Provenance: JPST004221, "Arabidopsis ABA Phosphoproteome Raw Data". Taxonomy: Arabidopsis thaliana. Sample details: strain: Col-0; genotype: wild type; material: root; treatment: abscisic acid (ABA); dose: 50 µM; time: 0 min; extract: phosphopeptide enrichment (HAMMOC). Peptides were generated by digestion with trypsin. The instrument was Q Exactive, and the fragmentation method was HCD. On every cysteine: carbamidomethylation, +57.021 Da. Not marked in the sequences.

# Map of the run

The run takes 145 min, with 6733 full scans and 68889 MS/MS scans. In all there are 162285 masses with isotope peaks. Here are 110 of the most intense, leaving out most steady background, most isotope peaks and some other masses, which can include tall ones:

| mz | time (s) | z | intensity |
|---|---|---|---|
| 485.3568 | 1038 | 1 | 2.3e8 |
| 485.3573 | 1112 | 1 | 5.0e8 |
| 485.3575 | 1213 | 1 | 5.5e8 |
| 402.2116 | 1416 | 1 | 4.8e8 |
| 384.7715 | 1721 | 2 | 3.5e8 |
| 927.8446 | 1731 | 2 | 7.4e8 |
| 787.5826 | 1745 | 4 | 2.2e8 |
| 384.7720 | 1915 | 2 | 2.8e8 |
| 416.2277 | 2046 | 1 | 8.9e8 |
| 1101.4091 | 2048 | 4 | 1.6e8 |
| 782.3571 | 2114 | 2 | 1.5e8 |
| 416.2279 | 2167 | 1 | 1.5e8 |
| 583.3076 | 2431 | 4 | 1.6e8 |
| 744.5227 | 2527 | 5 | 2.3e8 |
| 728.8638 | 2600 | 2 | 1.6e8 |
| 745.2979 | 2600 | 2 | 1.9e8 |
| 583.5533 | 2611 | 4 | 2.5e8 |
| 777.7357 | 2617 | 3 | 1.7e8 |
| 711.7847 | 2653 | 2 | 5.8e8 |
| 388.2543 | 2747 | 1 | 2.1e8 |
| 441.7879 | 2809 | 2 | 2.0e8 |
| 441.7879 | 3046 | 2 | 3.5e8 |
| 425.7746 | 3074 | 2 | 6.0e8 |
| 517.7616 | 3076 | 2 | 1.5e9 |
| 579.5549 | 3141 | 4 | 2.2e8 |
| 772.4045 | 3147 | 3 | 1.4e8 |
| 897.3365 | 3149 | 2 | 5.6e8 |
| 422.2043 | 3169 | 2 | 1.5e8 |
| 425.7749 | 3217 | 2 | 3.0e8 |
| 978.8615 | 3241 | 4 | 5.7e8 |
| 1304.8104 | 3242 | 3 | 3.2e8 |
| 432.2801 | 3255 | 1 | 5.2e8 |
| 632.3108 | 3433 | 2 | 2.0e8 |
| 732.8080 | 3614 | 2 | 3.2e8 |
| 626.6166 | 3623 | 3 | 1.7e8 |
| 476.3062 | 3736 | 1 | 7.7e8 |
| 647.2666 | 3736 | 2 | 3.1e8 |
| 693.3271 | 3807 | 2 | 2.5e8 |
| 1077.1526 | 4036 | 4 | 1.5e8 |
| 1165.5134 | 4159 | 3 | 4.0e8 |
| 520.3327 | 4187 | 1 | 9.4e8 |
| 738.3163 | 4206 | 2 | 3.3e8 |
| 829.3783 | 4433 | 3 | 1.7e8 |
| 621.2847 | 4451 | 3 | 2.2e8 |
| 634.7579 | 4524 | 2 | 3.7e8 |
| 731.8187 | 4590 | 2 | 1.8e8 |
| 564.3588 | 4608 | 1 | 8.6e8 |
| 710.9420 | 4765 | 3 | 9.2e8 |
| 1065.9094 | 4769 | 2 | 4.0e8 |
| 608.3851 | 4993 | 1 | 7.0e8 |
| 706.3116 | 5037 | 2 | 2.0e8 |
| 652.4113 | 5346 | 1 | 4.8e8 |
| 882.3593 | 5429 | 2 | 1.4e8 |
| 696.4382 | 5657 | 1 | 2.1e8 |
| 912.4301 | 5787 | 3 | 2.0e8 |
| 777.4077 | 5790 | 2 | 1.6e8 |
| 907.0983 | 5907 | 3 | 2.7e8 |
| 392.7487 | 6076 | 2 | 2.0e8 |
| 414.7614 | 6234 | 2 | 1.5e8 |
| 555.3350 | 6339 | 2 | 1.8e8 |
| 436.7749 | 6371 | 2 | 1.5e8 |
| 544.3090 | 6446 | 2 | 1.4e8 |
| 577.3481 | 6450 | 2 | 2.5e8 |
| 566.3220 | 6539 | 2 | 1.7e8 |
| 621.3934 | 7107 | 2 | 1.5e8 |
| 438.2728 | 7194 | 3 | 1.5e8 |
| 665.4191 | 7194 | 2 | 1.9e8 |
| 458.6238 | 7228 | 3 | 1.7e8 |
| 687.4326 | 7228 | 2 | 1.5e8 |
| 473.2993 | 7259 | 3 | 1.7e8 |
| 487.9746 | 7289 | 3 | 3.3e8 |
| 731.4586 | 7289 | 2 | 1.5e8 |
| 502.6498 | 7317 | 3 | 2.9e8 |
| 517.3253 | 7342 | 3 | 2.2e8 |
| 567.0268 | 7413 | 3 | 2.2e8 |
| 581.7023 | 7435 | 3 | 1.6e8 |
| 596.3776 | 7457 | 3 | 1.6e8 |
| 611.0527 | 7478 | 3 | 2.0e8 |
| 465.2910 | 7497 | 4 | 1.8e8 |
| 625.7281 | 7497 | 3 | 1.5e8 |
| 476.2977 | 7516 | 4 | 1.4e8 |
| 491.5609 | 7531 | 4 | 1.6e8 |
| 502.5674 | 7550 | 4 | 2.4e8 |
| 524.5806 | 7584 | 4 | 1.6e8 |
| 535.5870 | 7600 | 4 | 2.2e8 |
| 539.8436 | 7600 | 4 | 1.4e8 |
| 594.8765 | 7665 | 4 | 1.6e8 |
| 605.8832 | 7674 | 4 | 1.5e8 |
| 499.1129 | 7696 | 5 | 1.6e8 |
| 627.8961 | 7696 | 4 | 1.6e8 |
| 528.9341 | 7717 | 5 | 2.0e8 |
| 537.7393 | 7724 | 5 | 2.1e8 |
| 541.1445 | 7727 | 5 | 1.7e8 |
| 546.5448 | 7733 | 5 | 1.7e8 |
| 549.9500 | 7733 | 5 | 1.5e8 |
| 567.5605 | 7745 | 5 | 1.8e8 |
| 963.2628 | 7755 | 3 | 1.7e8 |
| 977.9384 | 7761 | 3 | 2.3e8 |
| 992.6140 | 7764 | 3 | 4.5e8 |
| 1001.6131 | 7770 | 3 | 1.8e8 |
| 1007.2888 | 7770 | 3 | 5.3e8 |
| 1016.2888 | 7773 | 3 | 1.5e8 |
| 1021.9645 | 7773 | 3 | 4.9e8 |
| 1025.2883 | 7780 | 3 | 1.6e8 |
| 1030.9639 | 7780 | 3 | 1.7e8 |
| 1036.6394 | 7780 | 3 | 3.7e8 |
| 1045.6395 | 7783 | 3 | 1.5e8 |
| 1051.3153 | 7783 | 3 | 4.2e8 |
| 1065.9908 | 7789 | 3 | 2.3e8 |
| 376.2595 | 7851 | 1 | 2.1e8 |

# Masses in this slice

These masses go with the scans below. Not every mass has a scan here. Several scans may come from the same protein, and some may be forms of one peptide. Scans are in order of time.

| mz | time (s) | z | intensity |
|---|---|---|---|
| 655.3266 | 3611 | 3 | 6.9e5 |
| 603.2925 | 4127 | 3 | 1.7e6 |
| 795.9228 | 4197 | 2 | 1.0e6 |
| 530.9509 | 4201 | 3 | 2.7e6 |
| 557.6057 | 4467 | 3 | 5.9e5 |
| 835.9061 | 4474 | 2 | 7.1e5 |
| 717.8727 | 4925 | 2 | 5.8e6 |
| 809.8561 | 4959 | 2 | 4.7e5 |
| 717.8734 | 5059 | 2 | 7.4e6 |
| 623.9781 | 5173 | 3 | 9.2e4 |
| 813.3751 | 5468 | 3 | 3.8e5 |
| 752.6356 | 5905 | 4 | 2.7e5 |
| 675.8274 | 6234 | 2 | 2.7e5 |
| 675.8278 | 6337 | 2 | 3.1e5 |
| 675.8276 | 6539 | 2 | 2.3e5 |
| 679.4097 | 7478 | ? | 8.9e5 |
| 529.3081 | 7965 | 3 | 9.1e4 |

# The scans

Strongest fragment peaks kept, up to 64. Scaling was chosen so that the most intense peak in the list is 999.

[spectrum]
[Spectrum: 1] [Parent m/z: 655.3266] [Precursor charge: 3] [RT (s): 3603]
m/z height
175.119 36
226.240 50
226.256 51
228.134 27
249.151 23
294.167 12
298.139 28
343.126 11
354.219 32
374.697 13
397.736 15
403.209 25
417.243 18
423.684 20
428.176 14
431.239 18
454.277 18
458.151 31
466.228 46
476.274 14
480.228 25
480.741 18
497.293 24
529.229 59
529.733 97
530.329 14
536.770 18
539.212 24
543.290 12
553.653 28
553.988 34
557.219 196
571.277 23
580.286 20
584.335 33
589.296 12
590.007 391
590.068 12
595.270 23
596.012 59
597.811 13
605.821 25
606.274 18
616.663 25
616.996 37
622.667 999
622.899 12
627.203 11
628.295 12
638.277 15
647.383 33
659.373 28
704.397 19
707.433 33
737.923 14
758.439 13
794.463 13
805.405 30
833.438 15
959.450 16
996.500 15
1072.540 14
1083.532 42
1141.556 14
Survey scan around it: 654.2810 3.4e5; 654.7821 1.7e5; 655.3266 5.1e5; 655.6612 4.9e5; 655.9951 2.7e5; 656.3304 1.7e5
Proposed sequence: HRLS[Phospho]SQGLLSPIPS[Phospho]RR, uncertain; HRLSS[Phospho]QGLLSPIPS[Phospho]RR, uncertain
The site of the modification is ambiguous.
Identified fragments (best match):
- 622.67: prec-98(3+)
- 557.22: b4-17
- 175.12: y1
- 707.43: y6-98
- 354.22: y6-98(2+)
- 805.41: y6
- 298.14: y4(2+)
- 403.21: y6(2+)
- 480.23: b8(2+)
- 497.29: y4-98
- 595.27: y4
- 571.28: b10-18(2+)
- 249.15: y4-98(2+)
- 423.68: b7(2+)
- 580.29: b10(2+)
- 454.28: y8-98(2+)
- 431.24: b8-98(2+)
- 536.77: b9(2+)
- 959.45: b8
- 397.74: y7-98(2+)
- 476.27: b4-98
- 1141.56: b10-18
- 1072.54: b9
- 794.46: y7-98
- 374.70: b7-98(2+)
- 294.17: b2

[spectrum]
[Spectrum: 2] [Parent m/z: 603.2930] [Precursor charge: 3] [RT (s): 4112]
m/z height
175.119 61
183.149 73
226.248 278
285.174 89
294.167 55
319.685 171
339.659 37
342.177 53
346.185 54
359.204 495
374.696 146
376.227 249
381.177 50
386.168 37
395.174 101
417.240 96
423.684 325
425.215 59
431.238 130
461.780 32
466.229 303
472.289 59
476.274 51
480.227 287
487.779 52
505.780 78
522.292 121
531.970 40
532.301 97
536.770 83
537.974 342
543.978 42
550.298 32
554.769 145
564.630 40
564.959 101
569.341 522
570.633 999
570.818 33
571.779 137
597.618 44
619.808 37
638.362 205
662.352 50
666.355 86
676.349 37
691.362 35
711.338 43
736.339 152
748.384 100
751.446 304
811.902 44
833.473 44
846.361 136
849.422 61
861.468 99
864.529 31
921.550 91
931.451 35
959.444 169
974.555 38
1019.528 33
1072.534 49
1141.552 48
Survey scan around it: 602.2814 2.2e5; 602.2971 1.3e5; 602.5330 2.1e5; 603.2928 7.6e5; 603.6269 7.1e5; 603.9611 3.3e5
Proposed sequence: HRLS[Phospho]SQGLLS[Phospho]PIPSR, favoured; HRLSS[Phospho]QGLLS[Phospho]PIPSR, outside chance
The site of the modification is ambiguous.
Identified fragments (best match):
- 570.63: prec-98(3+)
- 569.34: y5
- 359.20: y3
- 423.68: b7(2+)
- 751.45: y7-98
- 480.23: b8(2+)
- 376.23: y7-98(2+)
- 638.36: y6-98
- 319.69: y6-98(2+)
- 959.44: b8
- 736.34: y6
- 374.70: b7-98(2+)
- 846.36: b7
- 431.24: b8-98(2+)
- 395.17: b6(2+)
- 748.38: b7-98
- 861.47: b8-98
- 921.55: y9-98
- 285.17: y5(2+)
- 536.77: b9(2+)
- 175.12: y1
- 849.42: y7
- 472.29: y4
- 425.22: y7(2+)
- 294.17: b2
- 346.19: b6-98(2+)
- 342.18: y3-17
- 487.78: b9-98(2+)
- 476.27: b4-98
- 1072.53: b9
- 1141.55: b10-98
- 597.62: prec-17(3+)
- 974.56: b9-98
- 386.17: b6-18(2+)
- 619.81: b11-98(2+)
- 676.35: b12-98(2+)
- 931.45: a8
- 691.36: b6-98
- 1019.53: y9
- 864.53: y8-98

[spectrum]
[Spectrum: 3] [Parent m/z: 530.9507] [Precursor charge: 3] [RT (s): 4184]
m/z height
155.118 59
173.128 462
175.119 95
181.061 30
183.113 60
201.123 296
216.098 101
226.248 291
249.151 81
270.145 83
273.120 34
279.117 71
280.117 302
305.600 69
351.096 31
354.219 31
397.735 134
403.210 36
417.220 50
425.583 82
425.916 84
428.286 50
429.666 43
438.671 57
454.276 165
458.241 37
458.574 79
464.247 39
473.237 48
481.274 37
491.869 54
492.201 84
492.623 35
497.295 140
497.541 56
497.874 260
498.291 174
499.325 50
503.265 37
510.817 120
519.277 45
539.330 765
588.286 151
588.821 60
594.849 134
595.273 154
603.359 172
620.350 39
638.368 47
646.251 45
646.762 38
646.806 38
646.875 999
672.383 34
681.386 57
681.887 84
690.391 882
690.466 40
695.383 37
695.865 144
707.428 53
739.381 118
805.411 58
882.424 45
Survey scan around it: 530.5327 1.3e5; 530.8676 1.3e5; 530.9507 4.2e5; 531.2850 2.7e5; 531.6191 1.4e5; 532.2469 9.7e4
Proposed sequence: LSSQGLLSPIPS[Phospho]RR, secure
Identified fragments:
- 646.88: y12-98(2+)
- 690.39: y13-98(2+)
- 539.33: y10-98(2+)
- 173.13: a2
- 201.12: b2
- 498.29: prec-98(3+)
- 603.36: y11-98(2+)
- 454.28: y8-98(2+)
- 595.27: y4
- 695.87: y12(2+)
- 497.30: y4-98
- 397.74: y7-98(2+)
- 510.82: y9-98(2+)
- 739.38: y13(2+)
- 216.10: int. SQ
- 175.12: y1
- 270.15: b3-18
- 249.15: y4-98(2+)
- 183.11: b2-18
- 805.41: y6
- 707.43: y6-98
- 473.24: b5
- 464.25: y12(3+)
- 503.27: y8(2+)
- 403.21: y6(2+)
- 273.12: int. SQG
- 354.22: y6-98(2+)

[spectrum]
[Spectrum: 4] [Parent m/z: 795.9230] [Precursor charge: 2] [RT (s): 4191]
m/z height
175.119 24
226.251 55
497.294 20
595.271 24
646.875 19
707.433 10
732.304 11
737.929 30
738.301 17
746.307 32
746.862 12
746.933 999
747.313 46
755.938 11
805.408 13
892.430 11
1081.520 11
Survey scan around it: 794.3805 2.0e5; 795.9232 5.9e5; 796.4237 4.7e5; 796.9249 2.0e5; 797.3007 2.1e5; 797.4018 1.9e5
The same neutral mass as scan 3, at another charge and at about the same time. The peaks in common include scan 3's y1, y4 and y6.
Proposed sequence: LSSQGLLSPIPS[Phospho]RR, probable
Identified fragments:
- 746.93: prec-98(2+)
- 175.12: y1
- 595.27: y4
- 497.29: y4-98
- 646.88: y12-98(2+)
- 805.41: y6
- 892.43: y7
- 707.43: y6-98

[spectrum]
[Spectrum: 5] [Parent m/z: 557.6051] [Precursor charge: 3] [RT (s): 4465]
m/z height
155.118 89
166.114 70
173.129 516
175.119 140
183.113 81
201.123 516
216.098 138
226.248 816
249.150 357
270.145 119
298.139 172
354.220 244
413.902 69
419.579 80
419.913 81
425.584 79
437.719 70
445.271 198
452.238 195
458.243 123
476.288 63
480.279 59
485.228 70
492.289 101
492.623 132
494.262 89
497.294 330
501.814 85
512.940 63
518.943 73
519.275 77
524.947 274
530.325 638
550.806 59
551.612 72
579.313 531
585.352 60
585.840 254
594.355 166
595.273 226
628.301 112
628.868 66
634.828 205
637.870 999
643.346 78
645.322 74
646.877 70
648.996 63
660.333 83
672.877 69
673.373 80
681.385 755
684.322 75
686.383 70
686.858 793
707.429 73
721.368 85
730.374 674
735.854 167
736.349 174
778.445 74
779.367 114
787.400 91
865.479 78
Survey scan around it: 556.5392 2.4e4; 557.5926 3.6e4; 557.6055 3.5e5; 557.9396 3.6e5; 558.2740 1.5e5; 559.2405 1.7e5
Against scan 3, the neutral mass is about 79.96 Da heavier. Shared peaks include scan 3's b2, y1 and y4. Shifted by that mass, divided by the ion's charge: that scan's y12(2+) to 735.85, y13(2+) to 779.37.
Proposed sequence: LSSQGLLS[Phospho]PIPS[Phospho]RR, secure
Identified fragments:
- 686.86: y12-98(2+)
- 730.37: y13-98(2+)
- 579.31: y10-98(2+)
- 173.13: a2
- 201.12: b2
- 249.15: y4-98(2+)
- 497.29: y4-98
- 524.95: prec-98(3+)
- 354.22: y6-98(2+)
- 595.27: y4
- 736.35: y12(2+) 13C
- 298.14: y4(2+)
- 735.85: y12(2+)
- 175.12: y1
- 216.10: int. SQ
- 270.15: b3-18
- 779.37: y13(2+)
- 628.30: y10(2+)
- 787.40: y6-18
- 494.26: y8-98(2+)
- 183.11: b2-18
- 643.35: y11-98(2+)
- 865.48: b9-98
- 707.43: y6-98
- 166.11: y2(2+)
- 437.72: y7-98(2+)
- 550.81: y9-98(2+)

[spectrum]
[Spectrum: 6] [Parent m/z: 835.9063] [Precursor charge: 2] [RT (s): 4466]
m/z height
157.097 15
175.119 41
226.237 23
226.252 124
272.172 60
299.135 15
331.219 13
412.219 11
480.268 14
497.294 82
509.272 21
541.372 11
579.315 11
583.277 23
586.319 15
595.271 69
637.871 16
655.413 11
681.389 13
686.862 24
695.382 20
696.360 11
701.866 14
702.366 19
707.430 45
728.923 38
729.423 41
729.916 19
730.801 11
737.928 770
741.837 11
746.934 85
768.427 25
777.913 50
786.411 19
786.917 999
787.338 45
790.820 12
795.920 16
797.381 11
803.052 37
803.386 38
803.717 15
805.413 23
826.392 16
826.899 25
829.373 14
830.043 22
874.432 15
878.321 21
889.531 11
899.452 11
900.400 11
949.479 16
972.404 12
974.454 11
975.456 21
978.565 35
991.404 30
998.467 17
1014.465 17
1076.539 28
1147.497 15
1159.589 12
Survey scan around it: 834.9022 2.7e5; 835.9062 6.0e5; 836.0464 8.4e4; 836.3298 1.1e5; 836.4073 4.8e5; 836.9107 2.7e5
Compared with scan 4, this peptide measures about 79.97 Da heavier. Recurring here: that scan's y1, y4 and y6. Shifted by that mass: that scan's y7 to 972.40.
Proposed sequence: LSSQGLLS[Phospho]PIPS[Phospho]RR, secure
Identified fragments:
- 786.92: prec-98(2+)
- 497.29: y4-98
- 595.27: y4
- 707.43: y6-98
- 175.12: y1
- 978.57: b10-98
- 1076.54: b10
- 826.90: prec-18(2+)
- 768.43: b8-98
- 686.86: y12-98(2+)
- 805.41: y6
- 874.43: y7-98
- 586.32: b6
- 331.22: y2
- 681.39: b7-18
- 972.40: y7
- 579.32: y10-98(2+)

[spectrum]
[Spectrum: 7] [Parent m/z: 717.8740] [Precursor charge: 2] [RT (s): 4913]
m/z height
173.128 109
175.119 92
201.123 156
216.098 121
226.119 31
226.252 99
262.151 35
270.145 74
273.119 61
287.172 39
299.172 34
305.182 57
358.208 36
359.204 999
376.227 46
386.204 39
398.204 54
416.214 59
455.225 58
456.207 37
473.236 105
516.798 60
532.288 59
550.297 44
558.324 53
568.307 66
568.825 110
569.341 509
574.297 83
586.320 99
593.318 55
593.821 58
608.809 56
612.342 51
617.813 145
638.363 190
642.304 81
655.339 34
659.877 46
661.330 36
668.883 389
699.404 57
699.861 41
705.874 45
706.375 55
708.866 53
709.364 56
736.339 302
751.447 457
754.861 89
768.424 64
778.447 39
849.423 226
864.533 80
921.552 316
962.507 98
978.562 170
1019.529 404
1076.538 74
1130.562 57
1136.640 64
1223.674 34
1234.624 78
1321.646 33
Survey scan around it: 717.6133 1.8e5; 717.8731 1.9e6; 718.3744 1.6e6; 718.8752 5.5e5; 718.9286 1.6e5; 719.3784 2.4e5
Compared with scan 3, this peptide measures about 156.10 Da lighter. The peaks in common include that scan's b2, b5 and y1. Shifted by that mass, divided by the ion's charge: scan 3's y12(2+) to 617.81 (y11(2+) here), y13(2+) to 661.33 (y12(2+) here).
Proposed sequence: LSSQGLLS[Phospho]PIPSR, secure
Identified fragments:
- 359.20: y3
- 569.34: y5
- 751.45: y7-98
- 1019.53: y9
- 668.88: prec-98(2+)
- 921.55: y9-98
- 736.34: y6
- 849.42: y7
- 638.36: y6-98
- 978.56: b10-98
- 201.12: b2
- 617.81: y11(2+)
- 216.10: int. SQ
- 568.83: y11-98(2+)
- 173.13: a2
- 473.24: b5
- 586.32: b6
- 962.51: y8
- 175.12: y1
- 574.30: y10(2+)
- 864.53: y8-98
- 1234.62: y11
- 270.15: b3-18
- 1076.54: b10
- 568.31: b6-18
- 1136.64: y11-98
- 768.42: b8-98
- 273.12: int. SQG
- 416.21: b4
- 455.23: b5-18
- 699.40: b7
- 1130.56: y10-17
- 709.36: prec-17(2+)
- 608.81: y11-18(2+)
- 398.20: b4-18
- 558.32: a6
- 708.87: prec-18(2+)
- 612.34: y12-98(2+)
- 376.23: y7-98(2+)
- 386.20: int. SQGL
- 456.21: b5-17
- 661.33: y12(2+)
- 262.15: y2
- 1223.67: y12-98
- 299.17: int. QGL
- 1321.65: y12

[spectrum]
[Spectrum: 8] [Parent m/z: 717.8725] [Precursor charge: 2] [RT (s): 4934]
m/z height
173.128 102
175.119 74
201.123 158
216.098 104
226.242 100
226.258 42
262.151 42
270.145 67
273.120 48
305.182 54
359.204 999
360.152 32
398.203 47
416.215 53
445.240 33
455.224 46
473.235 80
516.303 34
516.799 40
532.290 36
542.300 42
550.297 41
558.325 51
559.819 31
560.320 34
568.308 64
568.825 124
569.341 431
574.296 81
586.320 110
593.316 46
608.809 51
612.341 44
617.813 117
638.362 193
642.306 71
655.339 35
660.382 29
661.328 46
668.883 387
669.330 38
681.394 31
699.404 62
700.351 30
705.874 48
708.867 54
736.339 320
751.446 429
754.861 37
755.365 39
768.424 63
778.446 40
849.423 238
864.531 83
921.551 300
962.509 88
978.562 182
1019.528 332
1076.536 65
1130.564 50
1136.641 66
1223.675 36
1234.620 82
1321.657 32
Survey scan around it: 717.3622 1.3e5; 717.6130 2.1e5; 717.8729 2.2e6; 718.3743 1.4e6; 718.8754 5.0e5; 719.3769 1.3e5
The same precursor as scan 7 and at about the same time. Shared peaks include that scan's y7, y8, y9, y10(2+), y11, y11(2+), y12 and y12(2+).
Proposed sequence: LSSQGLLS[Phospho]PIPSR, secure
Identified fragments:
- 359.20: y3
- 569.34: y5
- 751.45: y7-98
- 668.88: prec-98(2+)
- 1019.53: y9
- 736.34: y6
- 921.55: y9-98
- 849.42: y7
- 638.36: y6-98
- 978.56: b10-98
- 201.12: b2
- 568.83: y11-98(2+)
- 617.81: y11(2+)
- 586.32: b6
- 216.10: int. SQ
- 173.13: a2
- 962.51: y8
- 864.53: y8-98
- 1234.62: y11
- 574.30: y10(2+)
- 473.24: b5
- 175.12: y1
- 270.15: b3-18
- 1136.64: y11-98
- 1076.54: b10
- 568.31: b6-18
- 768.42: b8-98
- 699.40: b7
- 708.87: prec-18(2+)
- 416.22: b4
- 558.33: a6
- 608.81: y11-18(2+)
- 1130.56: y10-17
- 273.12: int. SQG
- 398.20: b4-18
- 455.22: b5-18
- 661.33: y12(2+)
- 612.34: y12-98(2+)
- 262.15: y2
- 1223.68: y12-98
- 445.24: a5
- 1321.66: y12
- 360.15: int. SSQG
- 681.39: b7-18

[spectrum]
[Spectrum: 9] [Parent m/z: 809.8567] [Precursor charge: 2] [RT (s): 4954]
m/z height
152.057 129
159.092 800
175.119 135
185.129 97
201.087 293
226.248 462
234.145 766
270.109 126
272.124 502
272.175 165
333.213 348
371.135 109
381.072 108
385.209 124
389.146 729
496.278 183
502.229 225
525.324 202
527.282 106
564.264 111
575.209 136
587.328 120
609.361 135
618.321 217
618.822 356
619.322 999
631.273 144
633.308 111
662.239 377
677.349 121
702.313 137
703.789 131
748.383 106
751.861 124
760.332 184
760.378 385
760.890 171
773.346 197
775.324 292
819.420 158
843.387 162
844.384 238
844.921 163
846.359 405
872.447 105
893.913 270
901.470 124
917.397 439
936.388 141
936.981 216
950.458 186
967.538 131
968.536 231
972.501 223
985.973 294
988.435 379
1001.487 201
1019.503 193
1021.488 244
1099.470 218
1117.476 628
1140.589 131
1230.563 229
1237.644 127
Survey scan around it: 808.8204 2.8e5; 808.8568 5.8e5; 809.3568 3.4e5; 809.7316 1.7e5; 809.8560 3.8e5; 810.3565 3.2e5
Proposed sequence: SDWIEAAALSSSS[Phospho]SK, favoured; SDWIEAAALSSSSS[Phospho]K, outside chance; SDWIEAAALSSS[Phospho]SSK, outside chance; SDWIEAAALSS[Phospho]SSSK, outside chance
The site of the modification is ambiguous.
Identified fragments (best match):
- 159.09: W immonium
- 234.15: y2
- 389.15: b3
- 1117.48: y11
- 272.12: int. EAA
- 917.40: y9
- 846.36: y8
- 988.44: y10
- 662.24: y6
- 201.09: int. EA
- 775.32: y7
- 844.38: b8
- 1230.56: y12
- 502.23: b4
- 1099.47: y11-18
- 773.35: b7
- 1019.50: y11-98
- 819.42: y9-98
- 631.27: b5
- 702.31: b6
- 575.21: y5
- 385.21: int. IEAA
- 677.35: y7-98
- 564.26: y6-98
- 371.14: b3-18
- 748.38: y8-98
- 185.13: int. AL

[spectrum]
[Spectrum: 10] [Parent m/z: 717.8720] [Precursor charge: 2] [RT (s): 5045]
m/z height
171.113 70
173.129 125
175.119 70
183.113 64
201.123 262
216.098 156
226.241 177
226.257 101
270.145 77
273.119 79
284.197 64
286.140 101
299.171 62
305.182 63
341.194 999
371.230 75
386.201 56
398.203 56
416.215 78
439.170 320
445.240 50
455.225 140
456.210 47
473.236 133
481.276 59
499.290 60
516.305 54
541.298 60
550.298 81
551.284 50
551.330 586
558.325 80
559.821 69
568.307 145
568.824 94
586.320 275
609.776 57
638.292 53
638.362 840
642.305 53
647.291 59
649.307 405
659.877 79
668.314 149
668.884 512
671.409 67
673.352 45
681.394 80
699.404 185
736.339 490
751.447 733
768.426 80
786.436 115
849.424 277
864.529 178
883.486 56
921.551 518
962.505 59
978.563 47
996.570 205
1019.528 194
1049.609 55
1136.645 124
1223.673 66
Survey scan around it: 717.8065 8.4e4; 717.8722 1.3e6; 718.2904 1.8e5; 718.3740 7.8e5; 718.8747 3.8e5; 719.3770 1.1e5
Same precursor as scan 8, but 2 min later. A modification may sit on another residue here, which would move the fragments between the two sites. Recurring here: that scan's b5, b6, b7, y1, y6, y7, y8 and y9.
Proposed sequence: LSSQGLLSPIPS[Phospho]R, secure
Identified fragments:
- 341.19: y3-98
- 638.36: y6-98
- 751.45: y7-98
- 551.33: y5-98
- 921.55: y9-98
- 668.88: prec-98(2+)
- 736.34: y6
- 649.31: y5
- 439.17: y3
- 849.42: y7
- 586.32: b6
- 201.12: b2
- 996.57: b10
- 1019.53: y9
- 699.40: b7
- 864.53: y8-98
- 216.10: int. SQ
- 568.31: b6-18
- 455.23: b5-18
- 473.24: b5
- 173.13: a2
- 1136.65: y11-98
- 786.44: b8
- 568.82: y11-98(2+)
- 768.43: b8-18
- 558.33: a6
- 681.39: b7-18
- 273.12: int. SQG
- 416.22: b4
- 270.15: b3-18
- 371.23: int. GLLS
- 171.11: int. GL
- 175.12: y1
- 671.41: a7
- 1223.67: y12-98
- 183.11: b2-18
- 284.20: int. GLL
- 299.17: int. QGL
- 962.51: y8
- 883.49: b9
- 398.20: b4-18
- 386.20: int. SQGL
- 1049.61: y10-98
- 445.24: a5
- 978.56: b10-18
- 456.21: b5-17

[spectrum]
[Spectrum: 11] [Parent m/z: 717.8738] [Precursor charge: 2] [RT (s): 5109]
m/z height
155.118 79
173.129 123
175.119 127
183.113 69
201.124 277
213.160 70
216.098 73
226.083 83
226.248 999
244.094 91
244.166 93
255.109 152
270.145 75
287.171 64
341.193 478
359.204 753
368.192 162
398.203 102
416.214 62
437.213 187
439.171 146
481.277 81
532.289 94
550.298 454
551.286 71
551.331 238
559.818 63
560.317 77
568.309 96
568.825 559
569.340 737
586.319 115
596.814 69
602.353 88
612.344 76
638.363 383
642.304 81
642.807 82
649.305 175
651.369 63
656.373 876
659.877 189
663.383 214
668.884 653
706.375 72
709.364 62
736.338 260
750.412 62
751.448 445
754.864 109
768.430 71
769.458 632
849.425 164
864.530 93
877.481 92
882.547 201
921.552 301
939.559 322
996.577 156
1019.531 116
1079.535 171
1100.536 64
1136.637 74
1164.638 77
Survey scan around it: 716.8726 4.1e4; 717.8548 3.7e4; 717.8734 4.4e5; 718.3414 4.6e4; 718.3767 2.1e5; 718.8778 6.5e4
The same precursor as scan 7, but 3 min later. A modification may sit on another residue here, which would move the fragments between the two sites. Shared peaks include that scan's b2, b4, b6, y1, y6, y7 and y9.
Proposed sequence: LSSQGLLSPIPS[Phospho]R, favoured; LSSQGLLS[Phospho]PIPSR, outside chance
The site of the modification is ambiguous.
Identified fragments (best match):
- 668.88: prec-98(2+)
- 568.83: y11-98(2+)
- 341.19: y3-98
- 751.45: y7-98
- 638.36: y6-98
- 921.55: y9-98
- 201.12: b2
- 736.34: y6
- 551.33: y5-98
- 649.31: y5
- 849.43: y7
- 996.58: b10
- 439.17: y3
- 175.12: y1
- 173.13: a2
- 1019.53: y9
- 586.32: b6
- 398.20: b4-18
- 568.31: b6-18
- 864.53: y8-98
- 612.34: y12-98(2+)
- 270.15: b3-18
- 1136.64: y11-98
- 216.10: int. SQ
- 768.43: b8-18
- 183.11: b2-18
- 709.36: prec-17(2+)
- 416.21: b4

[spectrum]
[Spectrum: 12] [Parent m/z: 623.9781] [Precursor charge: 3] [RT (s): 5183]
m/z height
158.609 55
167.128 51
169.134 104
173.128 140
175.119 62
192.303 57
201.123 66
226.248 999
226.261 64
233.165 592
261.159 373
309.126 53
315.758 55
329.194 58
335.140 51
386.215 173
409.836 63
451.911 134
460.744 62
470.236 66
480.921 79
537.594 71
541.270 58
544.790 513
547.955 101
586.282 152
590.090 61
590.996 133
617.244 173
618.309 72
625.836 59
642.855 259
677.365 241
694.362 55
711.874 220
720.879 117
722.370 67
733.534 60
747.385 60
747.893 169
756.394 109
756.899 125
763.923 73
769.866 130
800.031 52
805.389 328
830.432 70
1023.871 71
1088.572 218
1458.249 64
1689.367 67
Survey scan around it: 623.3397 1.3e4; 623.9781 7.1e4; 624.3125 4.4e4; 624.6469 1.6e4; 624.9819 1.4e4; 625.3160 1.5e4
Proposed sequence: LFASS[Phospho]PVPAHFLHPNR, secure
Identified fragments:
- 233.17: a2
- 544.79: y9(2+)
- 261.16: b2
- 805.39: y14(2+)
- 642.86: y11(2+)
- 677.37: y12-98(2+)
- 1088.57: y9
- 386.22: y3
- 586.28: y15(3+)
- 769.87: y13(2+)
- 756.90: y14-98(2+) 13C
- 720.88: y13-98(2+)
- 756.39: y14-98(2+)
- 175.12: y1
- 460.74: y7(2+)

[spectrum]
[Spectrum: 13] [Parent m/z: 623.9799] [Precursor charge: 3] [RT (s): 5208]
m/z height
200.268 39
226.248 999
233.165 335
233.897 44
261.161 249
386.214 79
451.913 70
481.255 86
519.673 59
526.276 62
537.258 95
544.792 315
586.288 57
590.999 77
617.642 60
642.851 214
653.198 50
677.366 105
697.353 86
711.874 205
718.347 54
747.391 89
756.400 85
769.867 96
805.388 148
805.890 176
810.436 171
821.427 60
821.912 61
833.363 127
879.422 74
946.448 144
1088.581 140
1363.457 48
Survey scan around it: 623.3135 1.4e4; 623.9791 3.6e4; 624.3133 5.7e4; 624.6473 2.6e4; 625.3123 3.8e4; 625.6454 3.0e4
The same precursor as scan 12 and at about the same time. Recurring here: scan 12's b2, y3, y9, y9(2+), y11(2+), y13(2+) and y14(2+).
Proposed sequence: LFASS[Phospho]PVPAHFLHPNR, probable
Identified fragments:
- 233.17: a2
- 544.79: y9(2+)
- 261.16: b2
- 642.85: y11(2+)
- 805.89: y14(2+) 13C
- 805.39: y14(2+)
- 1088.58: y9
- 677.37: y12-98(2+)
- 769.87: y13(2+)
- 537.26: y14(3+)
- 756.40: y14-98(2+)
- 386.21: y3

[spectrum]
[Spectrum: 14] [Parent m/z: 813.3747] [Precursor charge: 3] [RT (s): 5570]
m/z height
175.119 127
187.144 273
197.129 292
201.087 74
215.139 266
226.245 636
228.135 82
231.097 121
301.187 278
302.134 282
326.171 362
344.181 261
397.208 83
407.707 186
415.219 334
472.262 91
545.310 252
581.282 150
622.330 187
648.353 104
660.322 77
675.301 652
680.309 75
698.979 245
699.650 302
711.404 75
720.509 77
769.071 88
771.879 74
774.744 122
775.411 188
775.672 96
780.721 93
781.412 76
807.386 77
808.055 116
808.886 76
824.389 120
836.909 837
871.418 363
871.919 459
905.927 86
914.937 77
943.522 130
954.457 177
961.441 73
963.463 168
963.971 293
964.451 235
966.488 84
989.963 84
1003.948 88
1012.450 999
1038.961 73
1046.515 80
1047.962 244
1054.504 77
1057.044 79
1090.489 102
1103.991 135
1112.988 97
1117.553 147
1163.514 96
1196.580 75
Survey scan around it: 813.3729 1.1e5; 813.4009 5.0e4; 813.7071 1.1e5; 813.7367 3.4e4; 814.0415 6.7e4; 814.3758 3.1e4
Proposed sequence: ITEAPSS[Phospho]PPQFLEHSDGLNYR, secure
Identified fragments:
- 1012.45: y17(2+)
- 836.91: y14(2+)
- 871.92: y15-98(2+) 13C
- 871.42: y15-98(2+)
- 326.17: b3-18
- 415.22: b4
- 963.97: y17-98(2+) 13C
- 197.13: b2-18
- 302.13: int. TEA
- 187.14: a2
- 215.14: b2
- 344.18: b3
- 698.98: y18(3+)
- 1047.96: y18(2+)
- 622.33: y5
- 963.46: y17-98(2+)
- 175.12: y1
- 231.10: int. TE
- 824.39: y7
- 1090.49: y9
- 775.67: y20(3+)
- 397.21: b4-18
- 228.14: int. LN
- 914.94: y16-98(2+)
- 201.09: int. EA
- 1038.96: y18-18(2+)
- 961.44: y8

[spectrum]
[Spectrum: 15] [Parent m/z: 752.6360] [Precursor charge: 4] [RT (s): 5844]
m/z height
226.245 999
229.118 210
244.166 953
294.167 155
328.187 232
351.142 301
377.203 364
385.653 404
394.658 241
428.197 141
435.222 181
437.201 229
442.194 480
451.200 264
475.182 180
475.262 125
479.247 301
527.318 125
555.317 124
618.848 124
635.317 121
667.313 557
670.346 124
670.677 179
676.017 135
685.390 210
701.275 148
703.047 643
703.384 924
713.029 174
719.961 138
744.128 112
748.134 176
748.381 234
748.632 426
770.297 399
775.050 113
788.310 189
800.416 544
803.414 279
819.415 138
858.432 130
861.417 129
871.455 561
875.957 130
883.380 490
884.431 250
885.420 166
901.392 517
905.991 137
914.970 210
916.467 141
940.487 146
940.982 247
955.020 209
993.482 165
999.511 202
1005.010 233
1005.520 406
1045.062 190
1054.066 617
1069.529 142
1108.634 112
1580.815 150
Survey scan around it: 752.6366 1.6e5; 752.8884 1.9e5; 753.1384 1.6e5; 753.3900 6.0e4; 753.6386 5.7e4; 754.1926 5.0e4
Proposed sequence: RHT[Phospho]PESLPTVTKPLLEEQADEQALPK, secure
Identified fragments:
- 244.17: y2
- 703.38: y19(3+) 13C
- 703.05: y19(3+)
- 1054.07: y19(2+)
- 871.46: y8
- 800.42: y7
- 901.39: b7
- 883.38: b7-18
- 442.19: b7-18(2+)
- 748.63: prec-17(4+) 13C
- 1005.52: b17(2+) 13C
- 385.65: b6-18(2+)
- 770.30: b6-18
- 377.20: b3-98
- 351.14: b5(2+)
- 803.41: b7-98
- 451.20: b7(2+)
- 884.43: b23(3+)
- 940.98: b16(2+) 13C
- 394.66: b6(2+)
- 748.38: prec-17(4+)
- 1005.01: b17(2+)
- 685.39: y6
- 955.02: y17(2+)
- 999.51: y9
- 1045.06: y19-18(2+)
- 788.31: b6
- 475.18: b3
- 670.68: b17(3+) 13C
- 748.13: prec-18(4+)
- 713.03: b18(3+)
- 294.17: b2
- 1580.82: y14
- 701.28: b5
- 940.49: b16(2+)
- 527.32: int. PTVTK
- 670.35: b17(3+)
- 775.05: b20(3+)

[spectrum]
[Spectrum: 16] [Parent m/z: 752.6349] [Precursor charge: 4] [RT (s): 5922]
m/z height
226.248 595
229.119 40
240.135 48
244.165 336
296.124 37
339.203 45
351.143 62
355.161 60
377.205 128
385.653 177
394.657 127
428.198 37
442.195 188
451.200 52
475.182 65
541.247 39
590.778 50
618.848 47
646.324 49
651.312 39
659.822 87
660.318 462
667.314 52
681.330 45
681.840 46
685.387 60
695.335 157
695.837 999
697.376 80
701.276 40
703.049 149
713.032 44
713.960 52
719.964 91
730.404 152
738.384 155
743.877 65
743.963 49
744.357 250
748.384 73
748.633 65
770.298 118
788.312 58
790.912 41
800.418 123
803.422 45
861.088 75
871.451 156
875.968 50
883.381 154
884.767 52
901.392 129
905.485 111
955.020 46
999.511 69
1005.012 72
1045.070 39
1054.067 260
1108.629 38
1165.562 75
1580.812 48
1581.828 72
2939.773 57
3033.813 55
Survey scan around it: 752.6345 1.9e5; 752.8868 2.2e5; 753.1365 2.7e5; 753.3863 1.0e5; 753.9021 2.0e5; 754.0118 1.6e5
Same precursor as scan 15. Recurring here: that scan's y6, y7, y8, y9, y14, y17(2+), y19(2+) and y19(3+).
Proposed sequence: RHT[Phospho]PESLPTVTKPLLEEQADEQALPK, secure
Identified fragments:
- 244.17: y2
- 1054.07: y19(2+)
- 442.20: b7-18(2+)
- 385.65: b6-18(2+)
- 871.45: y8
- 883.38: b7-18
- 703.05: y19(3+)
- 901.39: b7
- 377.21: b3-98
- 394.66: b6(2+)
- 800.42: y7
- 770.30: b6-18
- 905.49: y16(2+)
- 748.38: prec-17(4+)
- 1581.83: y14 13C
- 1005.01: b17(2+)
- 999.51: y9
- 748.63: prec-17(4+) 13C
- 475.18: b3
- 351.14: b5(2+)
- 685.39: y6
- 788.31: b6
- 451.20: b7(2+)
- 590.78: b10-18(2+)
- 875.97: b15(2+)
- 1580.81: y14
- 955.02: y17(2+)
- 803.42: b7-98
- 713.03: b18(3+)
- 790.91: y14(2+)
- 701.28: b5
- 541.25: b9-18(2+)
- 1045.07: y19-18(2+)

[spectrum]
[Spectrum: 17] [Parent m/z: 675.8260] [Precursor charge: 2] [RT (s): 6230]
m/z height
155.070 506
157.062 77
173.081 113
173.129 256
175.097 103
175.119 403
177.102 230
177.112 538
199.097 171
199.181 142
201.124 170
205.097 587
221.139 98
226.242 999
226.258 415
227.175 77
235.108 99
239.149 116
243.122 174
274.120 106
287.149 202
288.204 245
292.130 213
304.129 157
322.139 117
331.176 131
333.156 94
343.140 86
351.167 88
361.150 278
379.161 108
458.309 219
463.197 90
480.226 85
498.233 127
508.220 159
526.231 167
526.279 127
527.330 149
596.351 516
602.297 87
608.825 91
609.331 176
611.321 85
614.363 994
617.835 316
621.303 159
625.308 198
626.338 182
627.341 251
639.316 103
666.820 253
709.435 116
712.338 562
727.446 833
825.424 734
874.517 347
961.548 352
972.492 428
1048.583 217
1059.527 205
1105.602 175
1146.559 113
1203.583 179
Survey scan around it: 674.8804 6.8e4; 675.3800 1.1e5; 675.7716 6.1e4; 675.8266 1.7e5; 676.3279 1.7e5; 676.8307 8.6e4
Proposed sequence: FGSSFLSS[Phospho]GLIR, secure
Identified fragments:
- 614.36: y6-98
- 727.45: y7-98
- 825.42: y7
- 205.10: b2
- 712.34: y6
- 972.49: y8
- 175.12: y1
- 961.55: y9-98
- 874.52: y8-98
- 361.15: b4-18
- 173.13: int. LS-28
- 666.82: prec-18(2+)
- 288.20: y2
- 177.10: a2
- 458.31: y4
- 1048.58: y10-98
- 292.13: b3
- 1059.53: y9
- 625.31: y5
- 1203.58: y11
- 1105.60: y11-98
- 201.12: int. LS
- 526.23: b5
- 508.22: b5-18
- 621.30: b6-18
- 304.13: int. SSF-18
- 527.33: y5-98
- 199.18: int. LI-28
- 498.23: a5
- 322.14: int. SSF
- 1146.56: y10
- 379.16: b4
- 274.12: b3-18
- 639.32: b6
- 235.11: int. SF
- 351.17: a4
- 602.30: y11(2+)
- 611.32: a6
- 227.18: int. LI

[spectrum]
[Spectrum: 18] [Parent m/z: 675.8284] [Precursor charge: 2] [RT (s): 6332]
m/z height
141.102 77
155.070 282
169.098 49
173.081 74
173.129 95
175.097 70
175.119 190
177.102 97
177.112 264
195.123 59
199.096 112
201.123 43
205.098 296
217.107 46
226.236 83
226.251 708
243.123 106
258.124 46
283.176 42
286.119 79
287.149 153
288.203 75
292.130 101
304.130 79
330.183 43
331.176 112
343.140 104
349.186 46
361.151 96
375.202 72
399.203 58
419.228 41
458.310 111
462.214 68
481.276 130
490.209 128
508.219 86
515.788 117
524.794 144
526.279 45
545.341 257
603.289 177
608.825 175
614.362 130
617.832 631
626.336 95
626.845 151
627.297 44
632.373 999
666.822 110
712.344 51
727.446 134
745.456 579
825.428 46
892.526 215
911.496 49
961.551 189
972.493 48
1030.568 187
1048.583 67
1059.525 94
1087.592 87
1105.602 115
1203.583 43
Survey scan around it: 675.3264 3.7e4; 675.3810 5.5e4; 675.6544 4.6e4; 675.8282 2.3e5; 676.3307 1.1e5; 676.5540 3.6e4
The same precursor as scan 17, but 2 min later. A modification may sit on another residue here, which would move the fragments between the two sites. Shared peaks include that scan's b2, b3, y1, y2, y4, y9 and y11.
Proposed sequence: FGSS[Phospho]FLSSGLIR, probable; FGSSFLS[Phospho]SGLIR, outside chance
The site of the modification is ambiguous.
Identified fragments (best match):
- 632.37: y6
- 745.46: y7
- 205.10: b2
- 545.34: y5
- 892.53: y8
- 175.12: y1
- 961.55: y9-98
- 626.85: prec-98(2+)
- 524.79: y10-98(2+)
- 727.45: y7-18
- 481.28: y9-98(2+)
- 614.36: y6-18
- 1105.60: y11-98
- 458.31: y4
- 666.82: prec-18(2+)
- 292.13: b3
- 177.10: a2
- 361.15: b4-98
- 173.13: int. LS-28
- 1059.53: y9
- 508.22: b5-98
- 288.20: y2
- 1048.58: y10-98
- 1203.58: y11
- 201.12: int. LS

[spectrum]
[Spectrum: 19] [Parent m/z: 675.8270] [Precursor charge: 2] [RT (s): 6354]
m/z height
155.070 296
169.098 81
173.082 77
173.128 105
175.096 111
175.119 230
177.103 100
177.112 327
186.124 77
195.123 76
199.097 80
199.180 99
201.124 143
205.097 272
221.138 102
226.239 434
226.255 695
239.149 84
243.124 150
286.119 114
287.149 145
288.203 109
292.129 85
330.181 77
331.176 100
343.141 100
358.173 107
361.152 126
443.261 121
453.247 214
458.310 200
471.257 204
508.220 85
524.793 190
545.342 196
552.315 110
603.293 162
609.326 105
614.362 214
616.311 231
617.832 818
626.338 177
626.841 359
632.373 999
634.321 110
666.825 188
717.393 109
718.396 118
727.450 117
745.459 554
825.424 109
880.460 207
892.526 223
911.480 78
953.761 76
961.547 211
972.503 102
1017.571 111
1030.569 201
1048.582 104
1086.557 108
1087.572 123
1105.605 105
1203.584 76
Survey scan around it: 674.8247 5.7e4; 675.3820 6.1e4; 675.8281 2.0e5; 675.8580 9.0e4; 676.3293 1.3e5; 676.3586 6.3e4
Same precursor as scan 17, but 2 min later. A modification may sit on another residue here, which would move the fragments between the two sites. The peaks in common include scan 17's b2, b3, y1, y2, y4 and y11.
Proposed sequence: FGSS[Phospho]FLSSGLIR, secure
Identified fragments:
- 632.37: y6
- 745.46: y7
- 626.84: prec-98(2+)
- 205.10: b2
- 175.12: y1
- 892.53: y8
- 614.36: y6-18
- 961.55: y9-98
- 458.31: y4
- 545.34: y5
- 524.79: y10-98(2+)
- 666.83: prec-18(2+)
- 361.15: b4-98
- 727.45: y7-18
- 288.20: y2
- 1105.61: y11-98
- 1048.58: y10-98
- 177.10: a2
- 292.13: b3
- 508.22: b5-98
- 1203.58: y11

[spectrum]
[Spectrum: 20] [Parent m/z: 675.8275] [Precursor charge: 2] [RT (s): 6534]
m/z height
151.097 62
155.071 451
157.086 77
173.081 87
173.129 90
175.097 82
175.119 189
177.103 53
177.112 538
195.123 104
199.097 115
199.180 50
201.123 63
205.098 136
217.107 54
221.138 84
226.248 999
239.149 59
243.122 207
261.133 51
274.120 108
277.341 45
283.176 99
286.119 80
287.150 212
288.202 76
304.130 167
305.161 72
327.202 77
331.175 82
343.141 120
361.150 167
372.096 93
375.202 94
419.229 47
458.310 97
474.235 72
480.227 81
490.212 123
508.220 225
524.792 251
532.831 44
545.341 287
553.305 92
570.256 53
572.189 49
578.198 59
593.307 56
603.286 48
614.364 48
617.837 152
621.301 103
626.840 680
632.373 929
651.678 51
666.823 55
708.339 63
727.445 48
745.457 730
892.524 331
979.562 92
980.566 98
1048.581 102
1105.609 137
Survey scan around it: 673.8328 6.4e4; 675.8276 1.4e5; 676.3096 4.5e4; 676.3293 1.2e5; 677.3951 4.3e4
Same precursor as scan 19, but 3 min later. A modification may sit on another residue here, which would move the fragments between the two sites. Recurring here: scan 19's b2, y1, y2, y4, y5, y6, y7 and y8.
Proposed sequence: FGS[Phospho]SFLSSGLIR, secure
Identified fragments:
- 632.37: y6
- 745.46: y7
- 626.84: prec-98(2+)
- 892.52: y8
- 545.34: y5
- 524.79: y10-98(2+)
- 508.22: b5-98
- 175.12: y1
- 361.15: b4-98
- 1105.61: y11-98
- 205.10: b2
- 274.12: b3-98
- 621.30: b6-98
- 1048.58: y10-98
- 980.57: y9 13C
- 458.31: y4
- 372.10: b3
- 979.56: y9
- 553.31: y11-98(2+)
- 173.13: int. LS-28
- 288.20: y2
- 708.34: b7-98
- 201.12: int. LS
- 666.82: prec-18(2+)
- 177.10: a2
- 727.45: y7-18
- 614.36: y6-18

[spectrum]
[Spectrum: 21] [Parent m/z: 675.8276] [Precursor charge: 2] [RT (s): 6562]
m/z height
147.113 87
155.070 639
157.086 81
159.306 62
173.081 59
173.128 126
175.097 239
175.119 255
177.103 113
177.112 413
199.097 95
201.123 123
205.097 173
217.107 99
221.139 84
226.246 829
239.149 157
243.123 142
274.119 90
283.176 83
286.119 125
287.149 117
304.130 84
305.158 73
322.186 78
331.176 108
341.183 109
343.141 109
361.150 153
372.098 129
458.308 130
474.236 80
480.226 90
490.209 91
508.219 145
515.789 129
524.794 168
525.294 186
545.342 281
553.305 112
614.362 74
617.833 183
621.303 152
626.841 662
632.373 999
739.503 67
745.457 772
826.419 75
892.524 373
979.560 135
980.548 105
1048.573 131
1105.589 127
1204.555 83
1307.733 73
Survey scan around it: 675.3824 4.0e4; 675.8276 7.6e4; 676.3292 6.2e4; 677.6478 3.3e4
Same precursor as scan 20 and at about the same time. The peaks in common include that scan's b3, y1, y4, y5, y6, y7, y8 and y9.
Proposed sequence: FGS[Phospho]SFLSSGLIR, secure
Identified fragments:
- 632.37: y6
- 745.46: y7
- 626.84: prec-98(2+)
- 892.52: y8
- 545.34: y5
- 175.12: y1
- 525.29: y10-98(2+) 13C
- 205.10: b2
- 524.79: y10-98(2+)
- 361.15: b4-98
- 621.30: b6-98
- 508.22: b5-98
- 979.56: y9
- 1048.57: y10-98
- 458.31: y4
- 372.10: b3
- 1105.59: y11-98
- 173.13: int. LS-28
- 201.12: int. LS
- 177.10: a2
- 553.31: y11-98(2+)
- 274.12: b3-98
- 614.36: y6-18

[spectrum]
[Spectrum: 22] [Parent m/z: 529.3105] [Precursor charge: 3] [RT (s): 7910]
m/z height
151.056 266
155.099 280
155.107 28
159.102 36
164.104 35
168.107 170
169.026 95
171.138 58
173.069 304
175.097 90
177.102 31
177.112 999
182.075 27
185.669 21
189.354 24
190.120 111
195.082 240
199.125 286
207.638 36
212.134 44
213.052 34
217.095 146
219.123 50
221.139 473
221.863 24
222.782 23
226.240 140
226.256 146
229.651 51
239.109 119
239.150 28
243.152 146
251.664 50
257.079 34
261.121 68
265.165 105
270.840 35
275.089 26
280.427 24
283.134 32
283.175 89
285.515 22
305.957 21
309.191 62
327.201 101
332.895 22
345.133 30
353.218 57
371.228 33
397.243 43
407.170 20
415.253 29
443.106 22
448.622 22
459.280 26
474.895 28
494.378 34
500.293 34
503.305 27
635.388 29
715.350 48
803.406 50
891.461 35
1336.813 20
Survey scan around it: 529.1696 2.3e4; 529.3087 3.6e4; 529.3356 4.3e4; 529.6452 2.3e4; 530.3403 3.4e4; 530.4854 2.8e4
Proposed sequence: none found

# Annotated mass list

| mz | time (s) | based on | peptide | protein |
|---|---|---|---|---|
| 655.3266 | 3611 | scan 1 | HRLS[Phospho]SQGLLSPIPS[Phospho]RR (site uncertain) | AVT1C |
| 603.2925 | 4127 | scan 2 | HRLS[Phospho]SQGLLS[Phospho]PIPSR (site uncertain) | AVT1C |
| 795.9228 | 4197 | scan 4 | LSSQGLLSPIPS[Phospho]RR | AVT1C |
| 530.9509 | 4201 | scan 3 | LSSQGLLSPIPS[Phospho]RR | AVT1C |
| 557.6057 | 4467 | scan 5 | LSSQGLLS[Phospho]PIPS[Phospho]RR | AVT1C |
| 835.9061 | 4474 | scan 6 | LSSQGLLS[Phospho]PIPS[Phospho]RR | AVT1C |
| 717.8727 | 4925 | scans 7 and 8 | LSSQGLLS[Phospho]PIPSR | AVT1C |
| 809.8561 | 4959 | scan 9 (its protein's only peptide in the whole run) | SDWIEAAALSSSS[Phospho]SK (site uncertain) | At4g25390 (rests on one peptide) |
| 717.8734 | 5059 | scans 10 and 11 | LSSQGLLSPIPS[Phospho]R | AVT1C |
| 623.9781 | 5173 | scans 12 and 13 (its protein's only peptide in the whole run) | LFASS[Phospho]PVPAHFLHPNR | T7M13.16 (rests on one peptide) |
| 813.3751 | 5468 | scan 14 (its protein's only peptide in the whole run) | ITEAPSS[Phospho]PPQFLEHSDGLNYR | ATHB-6 (rests on one peptide) |
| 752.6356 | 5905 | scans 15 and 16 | RHT[Phospho]PESLPTVTKPLLEEQADEQALPK | AVT1C |
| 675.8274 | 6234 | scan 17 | FGSSFLSS[Phospho]GLIR | AVT1C |
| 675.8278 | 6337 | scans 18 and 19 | FGSS[Phospho]FLSSGLIR | AVT1C |
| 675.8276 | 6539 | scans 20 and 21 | FGS[Phospho]SFLSSGLIR | AVT1C |
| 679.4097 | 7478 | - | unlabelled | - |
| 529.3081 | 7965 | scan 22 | unlabelled | - |

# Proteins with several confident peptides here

- Scans 1, 2, 3, 4, 5, 6, 7, 8, 10, 11, 15, 16, 17, 18, 19, 20 and 21: 6 peptides of Amino acid transporter AVT1C (AVT1C, F4IUW3). These scans cover residues 85-138 of its 550 residues.